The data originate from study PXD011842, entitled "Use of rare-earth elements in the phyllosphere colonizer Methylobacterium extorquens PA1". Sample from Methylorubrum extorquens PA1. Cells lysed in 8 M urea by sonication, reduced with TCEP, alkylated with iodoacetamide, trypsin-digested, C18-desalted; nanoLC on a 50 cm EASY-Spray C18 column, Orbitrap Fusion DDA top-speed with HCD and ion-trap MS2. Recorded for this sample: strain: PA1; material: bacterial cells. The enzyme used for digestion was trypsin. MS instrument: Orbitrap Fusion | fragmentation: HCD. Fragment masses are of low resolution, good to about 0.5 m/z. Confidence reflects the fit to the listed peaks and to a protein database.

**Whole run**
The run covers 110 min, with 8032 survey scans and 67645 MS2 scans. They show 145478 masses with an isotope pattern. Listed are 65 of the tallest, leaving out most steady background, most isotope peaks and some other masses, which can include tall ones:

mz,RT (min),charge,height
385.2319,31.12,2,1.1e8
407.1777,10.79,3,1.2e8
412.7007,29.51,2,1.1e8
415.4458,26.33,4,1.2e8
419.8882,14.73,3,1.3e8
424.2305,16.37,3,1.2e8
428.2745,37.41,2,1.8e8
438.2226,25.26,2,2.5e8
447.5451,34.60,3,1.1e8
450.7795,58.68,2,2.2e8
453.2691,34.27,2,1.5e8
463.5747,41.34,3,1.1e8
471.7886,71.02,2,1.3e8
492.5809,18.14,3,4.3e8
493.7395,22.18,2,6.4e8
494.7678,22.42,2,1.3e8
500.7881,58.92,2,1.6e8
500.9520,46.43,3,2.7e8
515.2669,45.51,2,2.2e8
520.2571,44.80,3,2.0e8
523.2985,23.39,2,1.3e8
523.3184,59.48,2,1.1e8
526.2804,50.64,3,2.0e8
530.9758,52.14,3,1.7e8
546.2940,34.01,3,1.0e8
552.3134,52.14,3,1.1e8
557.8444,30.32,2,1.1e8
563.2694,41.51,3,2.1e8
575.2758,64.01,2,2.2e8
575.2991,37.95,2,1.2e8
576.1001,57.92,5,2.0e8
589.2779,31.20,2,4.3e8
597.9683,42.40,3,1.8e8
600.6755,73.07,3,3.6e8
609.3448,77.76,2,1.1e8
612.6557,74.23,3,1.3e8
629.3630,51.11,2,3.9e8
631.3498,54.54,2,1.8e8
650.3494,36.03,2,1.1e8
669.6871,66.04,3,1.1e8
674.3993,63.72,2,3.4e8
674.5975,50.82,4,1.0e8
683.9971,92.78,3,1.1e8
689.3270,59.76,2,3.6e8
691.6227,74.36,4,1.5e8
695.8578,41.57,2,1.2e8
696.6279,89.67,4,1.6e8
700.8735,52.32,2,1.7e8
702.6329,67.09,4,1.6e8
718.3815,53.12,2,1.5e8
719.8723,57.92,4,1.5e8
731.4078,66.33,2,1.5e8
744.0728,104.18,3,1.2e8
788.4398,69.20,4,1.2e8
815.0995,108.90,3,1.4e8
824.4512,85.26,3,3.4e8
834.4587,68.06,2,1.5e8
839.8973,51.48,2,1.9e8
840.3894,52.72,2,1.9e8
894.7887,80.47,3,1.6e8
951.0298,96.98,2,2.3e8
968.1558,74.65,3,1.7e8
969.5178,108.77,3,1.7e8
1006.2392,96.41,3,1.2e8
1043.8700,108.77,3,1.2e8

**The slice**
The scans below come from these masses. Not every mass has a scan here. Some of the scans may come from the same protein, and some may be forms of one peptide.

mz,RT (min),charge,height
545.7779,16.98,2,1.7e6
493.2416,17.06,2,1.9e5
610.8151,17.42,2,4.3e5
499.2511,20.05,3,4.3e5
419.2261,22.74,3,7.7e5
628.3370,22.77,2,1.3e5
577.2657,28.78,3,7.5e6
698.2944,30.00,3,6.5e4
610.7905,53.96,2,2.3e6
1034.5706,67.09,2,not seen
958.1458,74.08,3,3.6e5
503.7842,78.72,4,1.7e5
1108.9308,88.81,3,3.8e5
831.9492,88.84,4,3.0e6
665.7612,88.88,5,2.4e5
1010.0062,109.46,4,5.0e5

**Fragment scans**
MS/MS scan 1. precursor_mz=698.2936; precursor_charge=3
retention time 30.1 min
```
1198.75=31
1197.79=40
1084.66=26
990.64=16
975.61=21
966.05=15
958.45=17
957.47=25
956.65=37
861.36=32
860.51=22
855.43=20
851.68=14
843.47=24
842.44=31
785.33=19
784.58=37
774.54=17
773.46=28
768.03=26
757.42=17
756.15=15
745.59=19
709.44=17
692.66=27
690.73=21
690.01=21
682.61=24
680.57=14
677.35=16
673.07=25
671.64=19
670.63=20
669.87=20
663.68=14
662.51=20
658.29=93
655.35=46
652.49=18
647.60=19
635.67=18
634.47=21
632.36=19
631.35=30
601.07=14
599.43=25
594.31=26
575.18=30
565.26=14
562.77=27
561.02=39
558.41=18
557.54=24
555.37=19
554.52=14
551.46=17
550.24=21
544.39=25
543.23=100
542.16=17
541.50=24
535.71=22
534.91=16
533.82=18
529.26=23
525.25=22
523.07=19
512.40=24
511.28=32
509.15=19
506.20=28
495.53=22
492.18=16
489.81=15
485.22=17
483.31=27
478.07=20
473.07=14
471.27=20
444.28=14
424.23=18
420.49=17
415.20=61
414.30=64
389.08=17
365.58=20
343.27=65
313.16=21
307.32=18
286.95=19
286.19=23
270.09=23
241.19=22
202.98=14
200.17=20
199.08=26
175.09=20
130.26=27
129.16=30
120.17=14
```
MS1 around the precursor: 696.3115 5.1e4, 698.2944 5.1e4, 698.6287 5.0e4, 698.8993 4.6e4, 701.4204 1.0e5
Fragment ions: imm. F = 120.17, a1+ = 129.16, y1+ = 175.09, b2+ = 286.19, y3+ = 343.27, y4+ = 414.30, b8++ = 495.53, b4+ = 511.28, y5-H2O+ = 525.25, y5+ = 543.23, y5+ 13C = 544.39, y6+ or b5+ = 658.29, b6+ = 773.46, b6+ 13C = 774.54, b7-H2O+ or y8-H2O+ = 842.44, y8+ or b7+ = 860.51
Sequence: REPQFDSEEDDSDEAPAR
Assignment confidence: 99%
Protein: DNA translocase FtsK (Mchl_2377, B7KZJ0, Methylorubrum extorquens)

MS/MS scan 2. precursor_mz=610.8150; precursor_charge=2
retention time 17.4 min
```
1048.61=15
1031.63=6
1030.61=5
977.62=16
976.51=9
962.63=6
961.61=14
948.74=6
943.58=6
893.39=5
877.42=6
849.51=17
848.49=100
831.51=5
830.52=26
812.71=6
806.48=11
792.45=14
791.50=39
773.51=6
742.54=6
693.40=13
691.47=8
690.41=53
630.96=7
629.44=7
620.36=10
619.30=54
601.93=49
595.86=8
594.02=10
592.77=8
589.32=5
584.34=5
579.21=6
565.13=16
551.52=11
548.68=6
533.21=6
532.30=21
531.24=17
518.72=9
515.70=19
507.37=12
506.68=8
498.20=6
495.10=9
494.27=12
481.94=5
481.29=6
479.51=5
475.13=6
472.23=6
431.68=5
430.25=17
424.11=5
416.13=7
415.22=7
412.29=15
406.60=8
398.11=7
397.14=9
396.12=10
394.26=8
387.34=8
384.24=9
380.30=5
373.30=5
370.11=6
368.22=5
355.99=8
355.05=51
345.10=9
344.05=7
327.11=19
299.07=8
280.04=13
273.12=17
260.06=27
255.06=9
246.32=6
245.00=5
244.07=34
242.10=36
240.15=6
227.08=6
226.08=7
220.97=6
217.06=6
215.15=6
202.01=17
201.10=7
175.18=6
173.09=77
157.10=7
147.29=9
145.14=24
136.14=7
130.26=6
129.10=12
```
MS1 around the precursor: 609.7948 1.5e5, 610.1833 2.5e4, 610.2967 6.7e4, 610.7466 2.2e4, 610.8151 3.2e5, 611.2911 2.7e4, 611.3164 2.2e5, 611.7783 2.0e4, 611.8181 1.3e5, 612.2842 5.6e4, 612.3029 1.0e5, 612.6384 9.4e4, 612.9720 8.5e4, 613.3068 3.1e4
Fragment ions: a2+ = 145.14, y1-H2O+ = 157.10, b2+ = 173.09, y1+ = 175.18, b3-H2O+ = 242.10, b3+ = 260.06, a4+ = 345.10, b4-H2O+ = 355.05, b4-H2O+ 13C = 355.99, b4+ = 373.30, b5-H2O+ = 412.29, b5+ = 430.25, b6+ = 531.24, y5+ = 532.30, y5+ 13C = 533.21, b7-H2O+ = 584.34, parent-H2O++ = 601.93, y6+ = 619.30, y6+ 13C = 620.36, y7+ = 690.41, y7+ 13C = 691.47, y8-H2O+ = 773.51, y8+ = 791.50, y8+ 13C = 792.45, y9+ = 848.49, y9+ 13C = 849.51, y10-H2O+ = 943.58, y10+ = 961.61, y10+ 13C = 962.63, y11-H2O+ = 1030.61, y11+ = 1048.61
Sequence: TASLGTASGTAQR
Assignment confidence: 99%
Protein: Cell envelope integrity protein TolA (tolA, A0AAX3WGU8, Methylorubrum extorquens)

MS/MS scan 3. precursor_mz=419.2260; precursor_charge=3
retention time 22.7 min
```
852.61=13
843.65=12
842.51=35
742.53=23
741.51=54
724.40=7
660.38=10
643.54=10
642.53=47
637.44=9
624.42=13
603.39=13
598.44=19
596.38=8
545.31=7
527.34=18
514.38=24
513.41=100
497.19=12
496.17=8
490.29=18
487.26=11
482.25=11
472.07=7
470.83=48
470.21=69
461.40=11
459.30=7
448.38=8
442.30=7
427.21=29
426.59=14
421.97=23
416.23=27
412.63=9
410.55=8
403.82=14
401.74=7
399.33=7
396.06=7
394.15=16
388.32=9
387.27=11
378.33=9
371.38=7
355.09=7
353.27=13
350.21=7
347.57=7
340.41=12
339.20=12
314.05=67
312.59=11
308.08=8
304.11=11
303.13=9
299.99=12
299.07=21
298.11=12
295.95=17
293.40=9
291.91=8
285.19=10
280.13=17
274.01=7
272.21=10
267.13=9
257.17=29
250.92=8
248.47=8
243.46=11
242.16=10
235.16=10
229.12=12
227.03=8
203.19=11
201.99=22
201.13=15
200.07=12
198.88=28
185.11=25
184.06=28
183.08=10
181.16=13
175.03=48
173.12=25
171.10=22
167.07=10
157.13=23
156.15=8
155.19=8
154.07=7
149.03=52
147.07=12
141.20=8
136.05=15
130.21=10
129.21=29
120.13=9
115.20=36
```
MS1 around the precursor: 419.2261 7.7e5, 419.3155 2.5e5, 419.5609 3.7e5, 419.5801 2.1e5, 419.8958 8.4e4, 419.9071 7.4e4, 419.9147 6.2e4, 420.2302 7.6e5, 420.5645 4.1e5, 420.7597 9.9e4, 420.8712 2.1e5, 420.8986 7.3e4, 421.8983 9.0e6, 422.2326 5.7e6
Fragment ions: b2+ = 115.20, y1-H2O+ = 157.13, y1+ = 175.03, b3-H2O+ = 184.06, b3+ = 201.99, y2+ = 303.13, y8+++ = 314.05, y6++ = 371.38, y3-NH3+ = 399.33, y3+ = 416.23, y7++ = 421.97, y8++ = 470.21, y4+ = 513.41, y4+ 13C = 514.38, y5+ = 642.53, y5+ 13C = 643.54, y6+ = 741.51, y6+ 13C = 742.53, y7+ = 842.51, y7+ 13C = 843.65
Sequence: GGSDPTVEPLKR
Assignment confidence: 99%
Protein: Squalene synthase HpnC (hpnC, A0AAX3WNG9, Methylorubrum extorquens)

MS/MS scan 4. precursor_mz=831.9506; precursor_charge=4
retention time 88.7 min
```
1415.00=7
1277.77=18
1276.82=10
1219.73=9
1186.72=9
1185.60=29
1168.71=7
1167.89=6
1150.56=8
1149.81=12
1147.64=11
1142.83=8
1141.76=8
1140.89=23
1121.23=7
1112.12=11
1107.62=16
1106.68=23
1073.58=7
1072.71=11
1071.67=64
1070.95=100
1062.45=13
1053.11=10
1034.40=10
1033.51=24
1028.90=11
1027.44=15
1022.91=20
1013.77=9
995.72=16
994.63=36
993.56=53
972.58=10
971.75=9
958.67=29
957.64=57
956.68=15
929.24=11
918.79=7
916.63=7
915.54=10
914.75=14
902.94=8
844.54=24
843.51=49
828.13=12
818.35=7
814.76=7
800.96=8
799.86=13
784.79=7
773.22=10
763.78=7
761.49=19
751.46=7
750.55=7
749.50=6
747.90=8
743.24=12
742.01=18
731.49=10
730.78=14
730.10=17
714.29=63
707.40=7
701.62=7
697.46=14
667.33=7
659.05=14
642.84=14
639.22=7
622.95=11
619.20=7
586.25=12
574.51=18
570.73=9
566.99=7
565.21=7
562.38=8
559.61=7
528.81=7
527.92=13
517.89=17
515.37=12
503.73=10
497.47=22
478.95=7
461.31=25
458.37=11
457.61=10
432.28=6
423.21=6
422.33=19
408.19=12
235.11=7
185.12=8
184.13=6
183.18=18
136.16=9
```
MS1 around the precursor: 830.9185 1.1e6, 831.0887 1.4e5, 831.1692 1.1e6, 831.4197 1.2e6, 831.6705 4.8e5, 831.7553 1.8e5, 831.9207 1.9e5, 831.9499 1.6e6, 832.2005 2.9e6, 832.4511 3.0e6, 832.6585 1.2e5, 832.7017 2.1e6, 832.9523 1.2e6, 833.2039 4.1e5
Fragment ions: imm. Y = 136.16, a2+ = 183.18, b8++ = 422.33, y4+ = 458.37, b9++ = 478.95, y5+ = 515.37, y16+++ = 566.99, y6+ = 586.25, y13++ = 707.40, y21+++ = 714.29, y7+ = 749.50, b8+ = 843.51, b8+ 13C = 844.54, y18++ = 929.24, y19++ = 957.64, y9+ = 993.56, y9+ 13C = 994.63, y21++ = 1070.95, y32+++ = 1071.67, y10+ = 1106.68, y10+ 13C = 1107.62, y22++ = 1121.23, y23++ = 1149.81, b12+ or y24++ = 1185.60, y11+ = 1219.73, y12+ = 1276.82
Sequence: IPPHVEGLIAGTPEGGTVDAHGILPFYAGLVAR
Assignment confidence: 99%
Protein: Histidine phosphotransferase ChpT C-terminal domain-containing protein (Mchl_1808, B7KUG6, Methylorubrum extorquens)

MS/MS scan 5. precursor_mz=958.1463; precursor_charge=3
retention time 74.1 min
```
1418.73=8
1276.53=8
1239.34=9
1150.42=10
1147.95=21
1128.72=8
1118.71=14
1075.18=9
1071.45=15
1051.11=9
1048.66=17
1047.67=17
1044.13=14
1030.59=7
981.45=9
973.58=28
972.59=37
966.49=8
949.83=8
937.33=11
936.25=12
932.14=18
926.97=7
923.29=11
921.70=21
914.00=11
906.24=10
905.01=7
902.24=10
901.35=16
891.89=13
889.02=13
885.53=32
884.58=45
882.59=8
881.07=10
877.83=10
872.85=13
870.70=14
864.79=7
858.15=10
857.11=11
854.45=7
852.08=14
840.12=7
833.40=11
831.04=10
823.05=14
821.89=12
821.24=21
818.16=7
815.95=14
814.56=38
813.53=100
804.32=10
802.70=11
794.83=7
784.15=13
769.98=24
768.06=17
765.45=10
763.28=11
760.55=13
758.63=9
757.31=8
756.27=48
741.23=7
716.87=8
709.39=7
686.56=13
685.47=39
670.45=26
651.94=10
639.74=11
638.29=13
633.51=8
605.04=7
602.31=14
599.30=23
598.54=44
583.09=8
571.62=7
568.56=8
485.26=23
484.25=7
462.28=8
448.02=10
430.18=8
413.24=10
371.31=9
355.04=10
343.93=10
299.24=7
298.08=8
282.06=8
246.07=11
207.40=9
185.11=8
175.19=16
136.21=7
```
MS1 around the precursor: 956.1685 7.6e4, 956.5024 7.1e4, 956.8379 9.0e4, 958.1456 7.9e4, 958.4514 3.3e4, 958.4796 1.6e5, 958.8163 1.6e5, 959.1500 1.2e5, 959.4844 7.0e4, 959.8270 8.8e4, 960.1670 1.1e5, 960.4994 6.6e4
Fragment ions: imm. Y = 136.21, y1+ = 175.19, b3+ = 371.31, y6+ = 598.54, y7+ = 685.47, y7+ 13C = 686.56, y15++ = 709.39, b14-H2O++ = 784.15, y9+ = 813.53, y9+ 13C = 814.56, y10+ = 884.58, y10+ 13C = 885.53, b8+ = 972.59, b8+ 13C = 973.58, y11+ = 1047.67, y12+ = 1118.71
Sequence: TRLESWQAPADEAEGLAYAGASPALAAR
Assignment confidence: 99%
Protein: DNA translocase FtsK (Mchl_2377, B7KZJ0, Methylorubrum extorquens)

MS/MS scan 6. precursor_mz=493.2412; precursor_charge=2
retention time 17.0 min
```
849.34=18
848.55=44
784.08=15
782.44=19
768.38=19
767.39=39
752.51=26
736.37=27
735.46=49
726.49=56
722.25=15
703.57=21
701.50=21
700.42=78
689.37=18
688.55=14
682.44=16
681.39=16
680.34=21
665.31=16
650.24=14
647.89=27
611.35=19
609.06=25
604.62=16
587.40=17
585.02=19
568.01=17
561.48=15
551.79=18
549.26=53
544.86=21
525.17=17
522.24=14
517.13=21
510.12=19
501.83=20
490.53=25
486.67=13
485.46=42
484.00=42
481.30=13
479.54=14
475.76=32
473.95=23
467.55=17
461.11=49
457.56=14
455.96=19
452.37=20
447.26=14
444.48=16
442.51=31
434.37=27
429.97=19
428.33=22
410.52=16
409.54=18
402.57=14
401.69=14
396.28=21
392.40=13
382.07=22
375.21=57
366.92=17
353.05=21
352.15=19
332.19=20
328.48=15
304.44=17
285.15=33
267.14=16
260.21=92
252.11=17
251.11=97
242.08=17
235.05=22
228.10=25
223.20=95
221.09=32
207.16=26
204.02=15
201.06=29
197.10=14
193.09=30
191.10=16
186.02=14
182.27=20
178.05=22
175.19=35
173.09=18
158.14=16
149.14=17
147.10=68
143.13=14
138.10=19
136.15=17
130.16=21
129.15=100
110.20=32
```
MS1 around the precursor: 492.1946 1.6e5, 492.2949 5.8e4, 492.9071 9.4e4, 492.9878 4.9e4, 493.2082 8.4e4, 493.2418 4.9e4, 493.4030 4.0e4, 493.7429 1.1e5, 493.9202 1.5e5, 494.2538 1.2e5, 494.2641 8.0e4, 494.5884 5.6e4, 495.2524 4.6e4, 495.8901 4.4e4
Fragment ions: y1-H2O+ = 129.15, y1+ = 147.10, a2+ = 223.20, b2+ = 251.11, y2+ = 260.21, y3+ = 375.21, b3+ = 382.07, parent-H2O++ = 484.00, b5+ = 611.35, b6+ = 726.49, y6+ = 735.46, y6+ 13C = 736.37, y7+ = 848.55
Sequence: HIMNDDLK
Assignment confidence: 99%
Protein: 3-hydroxyacyl-[acyl-carrier-protein] dehydratase FabZ (fabZ, A0AAX3WGT5, Methylorubrum extorquens)

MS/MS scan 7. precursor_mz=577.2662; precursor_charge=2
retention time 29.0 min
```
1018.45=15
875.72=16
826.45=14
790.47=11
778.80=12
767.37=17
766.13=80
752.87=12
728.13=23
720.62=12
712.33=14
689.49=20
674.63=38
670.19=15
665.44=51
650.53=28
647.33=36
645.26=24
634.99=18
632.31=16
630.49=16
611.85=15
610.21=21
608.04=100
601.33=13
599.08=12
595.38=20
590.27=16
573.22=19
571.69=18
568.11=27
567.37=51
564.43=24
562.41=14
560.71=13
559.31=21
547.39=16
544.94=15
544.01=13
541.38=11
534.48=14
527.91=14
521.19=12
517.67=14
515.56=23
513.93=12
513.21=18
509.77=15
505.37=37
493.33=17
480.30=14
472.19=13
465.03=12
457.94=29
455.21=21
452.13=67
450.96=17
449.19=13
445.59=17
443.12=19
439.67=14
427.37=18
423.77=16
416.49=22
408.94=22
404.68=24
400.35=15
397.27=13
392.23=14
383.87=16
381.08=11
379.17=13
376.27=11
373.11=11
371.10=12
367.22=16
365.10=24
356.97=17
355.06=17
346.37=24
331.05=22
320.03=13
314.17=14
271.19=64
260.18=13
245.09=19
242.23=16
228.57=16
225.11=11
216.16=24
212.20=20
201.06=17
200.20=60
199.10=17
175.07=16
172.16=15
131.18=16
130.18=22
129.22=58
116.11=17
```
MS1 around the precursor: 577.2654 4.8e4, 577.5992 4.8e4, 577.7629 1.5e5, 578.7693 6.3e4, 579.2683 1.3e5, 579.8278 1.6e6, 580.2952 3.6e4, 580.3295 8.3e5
Fragment ions: nothing assigned
Sequence: not identified

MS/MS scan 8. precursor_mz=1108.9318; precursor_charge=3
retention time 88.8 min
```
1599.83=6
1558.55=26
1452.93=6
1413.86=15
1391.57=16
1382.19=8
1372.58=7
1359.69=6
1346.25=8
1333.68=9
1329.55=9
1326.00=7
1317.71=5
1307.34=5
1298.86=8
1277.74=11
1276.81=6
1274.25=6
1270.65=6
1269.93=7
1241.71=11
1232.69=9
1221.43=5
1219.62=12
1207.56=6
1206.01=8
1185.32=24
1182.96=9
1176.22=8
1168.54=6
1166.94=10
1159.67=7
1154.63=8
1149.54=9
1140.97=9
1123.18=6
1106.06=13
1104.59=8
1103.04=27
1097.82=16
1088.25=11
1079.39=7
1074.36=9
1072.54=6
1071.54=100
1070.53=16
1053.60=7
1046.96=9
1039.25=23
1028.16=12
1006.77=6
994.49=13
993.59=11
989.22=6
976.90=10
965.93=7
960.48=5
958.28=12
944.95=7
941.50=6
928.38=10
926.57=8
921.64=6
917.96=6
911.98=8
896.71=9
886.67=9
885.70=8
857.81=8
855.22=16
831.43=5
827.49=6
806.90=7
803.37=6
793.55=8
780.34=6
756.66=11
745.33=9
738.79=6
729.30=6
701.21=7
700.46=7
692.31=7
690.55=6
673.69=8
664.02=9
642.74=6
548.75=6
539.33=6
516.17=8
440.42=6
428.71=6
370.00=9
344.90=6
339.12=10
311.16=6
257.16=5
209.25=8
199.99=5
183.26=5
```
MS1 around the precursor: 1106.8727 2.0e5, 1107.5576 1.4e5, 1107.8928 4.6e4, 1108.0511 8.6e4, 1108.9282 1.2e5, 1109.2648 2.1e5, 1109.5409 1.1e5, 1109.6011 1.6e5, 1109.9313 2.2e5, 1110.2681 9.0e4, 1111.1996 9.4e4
Same neutral mass as scan 4, at another charge and at about the same time. Recurring here: scan 4's y9+, y11+, y12+, y21++, y23++ and y32+++.
Fragment ions: a2+ = 183.26, y8+ = 896.71, b19-H2O++ = 911.98, y9+ = 993.59, b30+++ = 994.49, y31+++ = 1039.25, b22++ = 1053.60, y21++ = 1070.53, y32+++ = 1071.54, parent-H2O+++ = 1103.04, y23++ = 1149.54, b24++ = 1166.94, y24++ = 1185.32, y11+ = 1219.62, y25-H2O++ = 1232.69, y25++ = 1241.71, y12+ = 1276.81, y28++ = 1391.57, y13+ = 1413.86, y15+ = 1599.83
Sequence: IPPHVEGLIAGTPEGGTVDAHGILPFYAGLVAR
Assignment confidence: 90%
Protein: Histidine phosphotransferase ChpT C-terminal domain-containing protein (Mchl_1808, B7KUG6, Methylorubrum extorquens)

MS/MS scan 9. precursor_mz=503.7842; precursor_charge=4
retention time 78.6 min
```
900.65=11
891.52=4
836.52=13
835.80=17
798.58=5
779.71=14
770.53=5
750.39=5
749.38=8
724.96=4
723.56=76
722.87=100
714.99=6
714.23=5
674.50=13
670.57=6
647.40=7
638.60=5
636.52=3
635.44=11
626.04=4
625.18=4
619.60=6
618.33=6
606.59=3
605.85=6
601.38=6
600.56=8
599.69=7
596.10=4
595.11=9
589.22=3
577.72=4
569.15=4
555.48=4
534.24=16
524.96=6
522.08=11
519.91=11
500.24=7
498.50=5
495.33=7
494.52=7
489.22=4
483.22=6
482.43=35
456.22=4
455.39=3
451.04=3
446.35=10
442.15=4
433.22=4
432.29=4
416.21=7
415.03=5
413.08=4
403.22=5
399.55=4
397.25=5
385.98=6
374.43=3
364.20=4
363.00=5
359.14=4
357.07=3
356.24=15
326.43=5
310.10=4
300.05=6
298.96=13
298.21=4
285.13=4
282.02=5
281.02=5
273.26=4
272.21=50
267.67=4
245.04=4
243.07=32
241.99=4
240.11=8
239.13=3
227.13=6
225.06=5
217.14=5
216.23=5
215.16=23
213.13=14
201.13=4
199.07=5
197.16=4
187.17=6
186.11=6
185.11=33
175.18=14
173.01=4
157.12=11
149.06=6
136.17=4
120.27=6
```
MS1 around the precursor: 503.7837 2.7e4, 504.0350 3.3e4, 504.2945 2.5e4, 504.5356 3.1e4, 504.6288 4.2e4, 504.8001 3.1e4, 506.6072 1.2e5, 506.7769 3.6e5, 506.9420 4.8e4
Fragment ions: y1-H2O+ = 157.12, y1+ = 175.18, a2+ = 185.11, b2+ = 213.13, y2-H2O+ = 272.21, y3+ = 403.22, y7++ = 446.35, b4+ = 455.39, y11+++ = 482.43, y4+ = 534.24, y10++ or b11-H2O++ = 674.50, y11++ = 722.87, y12++ = 779.71, y13++ = 835.80, y14++ = 900.65
Sequence: VLELLPHRYPFLMIDR
Assignment confidence: 99%
Protein: 3-hydroxyacyl-[acyl-carrier-protein] dehydratase FabZ (fabZ, A0AAX3WGT5, Methylorubrum extorquens)

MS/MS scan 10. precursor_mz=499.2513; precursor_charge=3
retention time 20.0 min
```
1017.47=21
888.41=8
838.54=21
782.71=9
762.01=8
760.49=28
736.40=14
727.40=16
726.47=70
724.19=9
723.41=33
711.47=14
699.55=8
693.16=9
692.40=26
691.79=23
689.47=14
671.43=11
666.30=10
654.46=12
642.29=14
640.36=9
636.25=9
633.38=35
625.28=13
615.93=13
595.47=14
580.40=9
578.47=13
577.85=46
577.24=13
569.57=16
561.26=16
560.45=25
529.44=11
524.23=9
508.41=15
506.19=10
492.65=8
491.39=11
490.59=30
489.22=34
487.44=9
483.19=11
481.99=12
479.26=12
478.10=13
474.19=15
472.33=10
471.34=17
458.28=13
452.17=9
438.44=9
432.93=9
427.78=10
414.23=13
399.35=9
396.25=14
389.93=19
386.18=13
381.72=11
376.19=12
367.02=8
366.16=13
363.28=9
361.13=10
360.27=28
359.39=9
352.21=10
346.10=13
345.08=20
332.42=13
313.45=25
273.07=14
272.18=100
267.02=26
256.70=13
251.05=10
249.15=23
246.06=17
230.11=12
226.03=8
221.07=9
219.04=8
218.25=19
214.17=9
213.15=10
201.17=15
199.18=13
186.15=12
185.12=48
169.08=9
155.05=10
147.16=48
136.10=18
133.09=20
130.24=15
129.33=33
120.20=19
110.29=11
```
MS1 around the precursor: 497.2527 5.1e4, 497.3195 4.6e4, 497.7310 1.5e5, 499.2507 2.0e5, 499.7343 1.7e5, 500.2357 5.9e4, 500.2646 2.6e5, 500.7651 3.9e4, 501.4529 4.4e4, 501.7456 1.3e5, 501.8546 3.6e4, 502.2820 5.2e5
Fragment ions: y1+ = 147.16, a2+ = 185.12, b2+ = 213.15, y2+ = 218.25, y3-NH3+ = 272.18, y4+ = 360.27, y4+ 13C = 361.13, y5+ = 489.22, y6+ = 560.45, y11++ = 577.85, y12-H2O++ = 633.38, y12++ = 642.29, y7+ = 689.47, y13++ = 691.79, b6+ = 736.40, y8+ = 760.49, y9+ = 888.41, y10+ = 1017.47
Sequence: LVEHEQAEAEAAAK
Assignment confidence: 99%
Protein: Cell envelope integrity protein TolA (tolA, A0AAX3WGU8, Methylorubrum extorquens)

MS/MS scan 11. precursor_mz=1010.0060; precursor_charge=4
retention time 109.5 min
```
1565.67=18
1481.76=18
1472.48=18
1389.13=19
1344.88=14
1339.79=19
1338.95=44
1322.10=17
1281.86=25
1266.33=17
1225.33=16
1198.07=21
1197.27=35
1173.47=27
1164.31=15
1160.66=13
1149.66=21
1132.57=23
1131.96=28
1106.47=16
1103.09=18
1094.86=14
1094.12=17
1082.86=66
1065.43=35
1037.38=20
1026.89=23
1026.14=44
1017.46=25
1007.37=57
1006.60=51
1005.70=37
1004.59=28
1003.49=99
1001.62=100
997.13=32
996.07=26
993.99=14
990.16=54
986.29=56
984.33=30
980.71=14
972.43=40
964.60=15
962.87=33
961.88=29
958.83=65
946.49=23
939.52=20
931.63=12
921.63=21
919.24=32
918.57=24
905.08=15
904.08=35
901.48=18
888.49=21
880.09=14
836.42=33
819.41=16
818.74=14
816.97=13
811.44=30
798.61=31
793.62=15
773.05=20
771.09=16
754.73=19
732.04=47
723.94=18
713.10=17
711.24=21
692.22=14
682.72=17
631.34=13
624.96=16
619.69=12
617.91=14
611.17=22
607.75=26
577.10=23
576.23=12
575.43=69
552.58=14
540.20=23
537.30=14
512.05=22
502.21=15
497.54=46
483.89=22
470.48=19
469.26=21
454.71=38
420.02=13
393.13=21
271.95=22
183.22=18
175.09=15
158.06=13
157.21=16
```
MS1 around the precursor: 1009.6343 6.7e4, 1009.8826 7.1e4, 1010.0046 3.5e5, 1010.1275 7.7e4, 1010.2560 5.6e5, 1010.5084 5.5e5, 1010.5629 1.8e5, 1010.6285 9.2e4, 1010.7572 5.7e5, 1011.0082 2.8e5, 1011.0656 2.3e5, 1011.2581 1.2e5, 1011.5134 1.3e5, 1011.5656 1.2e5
Fragment ions: y1+ = 175.09, b8++ = 454.71, b4+ = 512.05, b11++ = 575.43, b5+ = 611.17, b7+ = 811.44, y15++ = 904.08, b19++ = 993.99, b9-H2O+ = 1003.49, b9-H2O+ 13C = 1004.59, parent-H2O++++ = 1005.70, y27+++ = 1006.60, y17++ = 1026.14, y18++ = 1082.86, y19++ = 1131.96, b11+ = 1149.66, b22++ = 1173.47, y22++ = 1281.86, y23++ = 1338.95, y28++ = 1565.67
Sequence: VC[+57.0215]HDVISPIGAIVNGLEVLEDDDDPSMREFALELIR
Assignment confidence: 99%
Protein: Histidine phosphotransferase ChpT C-terminal domain-containing protein (Mchl_1808, B7KUG6, Methylorubrum extorquens)

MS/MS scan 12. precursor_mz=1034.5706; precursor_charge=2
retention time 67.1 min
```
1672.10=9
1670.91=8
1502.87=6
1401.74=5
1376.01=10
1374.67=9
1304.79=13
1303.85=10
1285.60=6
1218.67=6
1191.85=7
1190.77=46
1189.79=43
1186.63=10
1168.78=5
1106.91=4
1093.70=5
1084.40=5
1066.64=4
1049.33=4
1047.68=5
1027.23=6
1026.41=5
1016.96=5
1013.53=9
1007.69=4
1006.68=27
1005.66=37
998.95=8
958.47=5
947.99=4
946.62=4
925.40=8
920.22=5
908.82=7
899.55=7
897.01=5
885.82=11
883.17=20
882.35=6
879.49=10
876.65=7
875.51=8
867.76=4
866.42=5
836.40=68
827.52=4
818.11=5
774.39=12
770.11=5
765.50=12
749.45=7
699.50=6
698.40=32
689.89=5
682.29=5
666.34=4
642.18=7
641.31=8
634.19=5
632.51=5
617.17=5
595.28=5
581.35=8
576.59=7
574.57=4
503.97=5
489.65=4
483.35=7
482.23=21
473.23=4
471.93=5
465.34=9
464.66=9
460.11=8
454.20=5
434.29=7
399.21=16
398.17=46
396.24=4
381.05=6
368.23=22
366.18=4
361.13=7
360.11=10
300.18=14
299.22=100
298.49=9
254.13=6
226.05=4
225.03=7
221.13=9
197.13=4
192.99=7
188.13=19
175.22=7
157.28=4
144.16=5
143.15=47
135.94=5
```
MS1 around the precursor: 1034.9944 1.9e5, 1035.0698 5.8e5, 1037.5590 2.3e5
Fragment ions: nothing assigned
Sequence: unassigned

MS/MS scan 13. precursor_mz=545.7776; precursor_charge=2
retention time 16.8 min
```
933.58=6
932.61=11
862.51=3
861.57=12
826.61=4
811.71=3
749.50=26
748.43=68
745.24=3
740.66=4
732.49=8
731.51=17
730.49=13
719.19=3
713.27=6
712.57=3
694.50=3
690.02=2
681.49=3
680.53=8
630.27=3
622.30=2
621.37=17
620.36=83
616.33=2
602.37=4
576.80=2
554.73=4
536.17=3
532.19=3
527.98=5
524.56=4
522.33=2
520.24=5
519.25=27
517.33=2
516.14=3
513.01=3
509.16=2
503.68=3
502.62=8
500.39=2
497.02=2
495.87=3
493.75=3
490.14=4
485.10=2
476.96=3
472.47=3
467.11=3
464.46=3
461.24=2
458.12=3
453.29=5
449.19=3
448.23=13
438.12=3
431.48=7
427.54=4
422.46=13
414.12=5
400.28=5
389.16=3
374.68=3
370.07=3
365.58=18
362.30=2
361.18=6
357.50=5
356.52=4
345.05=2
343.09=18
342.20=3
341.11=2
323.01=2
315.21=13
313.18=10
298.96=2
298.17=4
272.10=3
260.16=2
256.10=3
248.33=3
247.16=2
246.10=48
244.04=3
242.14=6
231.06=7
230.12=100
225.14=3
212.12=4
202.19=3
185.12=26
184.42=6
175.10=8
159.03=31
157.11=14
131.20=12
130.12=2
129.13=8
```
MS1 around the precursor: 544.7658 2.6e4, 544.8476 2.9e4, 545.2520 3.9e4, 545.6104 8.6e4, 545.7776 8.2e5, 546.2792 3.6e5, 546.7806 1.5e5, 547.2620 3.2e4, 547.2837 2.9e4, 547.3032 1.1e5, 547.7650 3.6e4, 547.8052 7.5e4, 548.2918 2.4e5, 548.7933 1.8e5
Fragment ions: a2+ = 131.20, y1-H2O+ = 157.11, b2+ = 159.03, y1+ = 175.10, a3+ = 202.19, b3-H2O+ = 212.12, b3+ = 230.12, y2+ = 246.10, a4+ = 315.21, b4+ or y3-H2O+ = 343.09, y3+ = 361.18, y3+ 13C = 362.30, y8-H2O++ = 422.46, y4+ = 448.23, y4+ 13C = 449.19, b5-H2O+ = 453.29, y5+ = 519.25, y5+ 13C = 520.24, y6+ = 620.36, y6+ 13C = 621.37, b8+ = 730.49, y7+ = 748.43, y7+ 13C = 749.50, y8+ = 861.57, y8+ 13C = 862.51, y9+ = 932.61, y9+ 13C = 933.58
Sequence: SAALQTASDAR
Assignment confidence: 99%
Protein: Squalene synthase HpnC (hpnC, A0AAX3WNG9, Methylorubrum extorquens)

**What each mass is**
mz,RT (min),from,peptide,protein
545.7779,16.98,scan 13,SAALQTASDAR,hpnC
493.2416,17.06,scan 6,HIMNDDLK,fabZ
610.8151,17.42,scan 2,TASLGTASGTAQR,tolA
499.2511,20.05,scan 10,LVEHEQAEAEAAAK,tolA
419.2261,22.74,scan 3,GGSDPTVEPLKR,hpnC
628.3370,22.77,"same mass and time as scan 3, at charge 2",GGSDPTVEPLKR,hpnC
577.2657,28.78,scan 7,not assigned,-
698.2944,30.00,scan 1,REPQFDSEEDDSDEAPAR,DNA translocase FtsK (B7KZJ0)
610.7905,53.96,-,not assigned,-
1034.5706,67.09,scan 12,not assigned,-
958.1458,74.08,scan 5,TRLESWQAPADEAEGLAYAGASPALAAR,DNA translocase FtsK (B7KZJ0)
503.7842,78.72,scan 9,VLELLPHRYPFLMIDR,fabZ
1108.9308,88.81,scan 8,IPPHVEGLIAGTPEGGTVDAHGILPFYAGLVAR,Histidine phosphotransferase ChpT C-terminal domain-containing protein (B7KUG6)
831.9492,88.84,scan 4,IPPHVEGLIAGTPEGGTVDAHGILPFYAGLVAR,Histidine phosphotransferase ChpT C-terminal domain-containing protein (B7KUG6)
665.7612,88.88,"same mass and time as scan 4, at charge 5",IPPHVEGLIAGTPEGGTVDAHGILPFYAGLVAR,Histidine phosphotransferase ChpT C-terminal domain-containing protein (B7KUG6)
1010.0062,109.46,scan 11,VC[+57.0215]HDVISPIGAIVNGLEVLEDDDDPSMREFALELIR,Histidine phosphotransferase ChpT C-terminal domain-containing protein (B7KUG6)

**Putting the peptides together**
- Scans 1 and 5: 2 peptides of DNA translocase FtsK (Mchl_2377, B7KZJ0, Methylorubrum extorquens). These scans cover residues 243-270 and 295-312 of its 871 residues.
- Scans 2 and 10: 2 peptides of Cell envelope integrity protein TolA (tolA, A0AAX3WGU8, Methylorubrum extorquens). These scans cover residues 203-216 and 356-368 of its 471 residues.
- Scans 3 and 13: 2 peptides of Squalene synthase HpnC (hpnC, A0AAX3WNG9, Methylorubrum extorquens). These scans cover residues 2-12 and 76-87 of its 299 residues.
- Scans 4, 8 and 11: 2 peptides of Histidine phosphotransferase ChpT C-terminal domain-containing protein (Mchl_1808, B7KUG6, Methylorubrum extorquens). These scans cover residues 22-57 and 162-194 of its 246 residues.
- Scans 6 and 9: 2 peptides of 3-hydroxyacyl-[acyl-carrier-protein] dehydratase FabZ (fabZ, A0AAX3WGT5, Methylorubrum extorquens). These scans cover residues 18-33 and 86-93 of its 156 residues.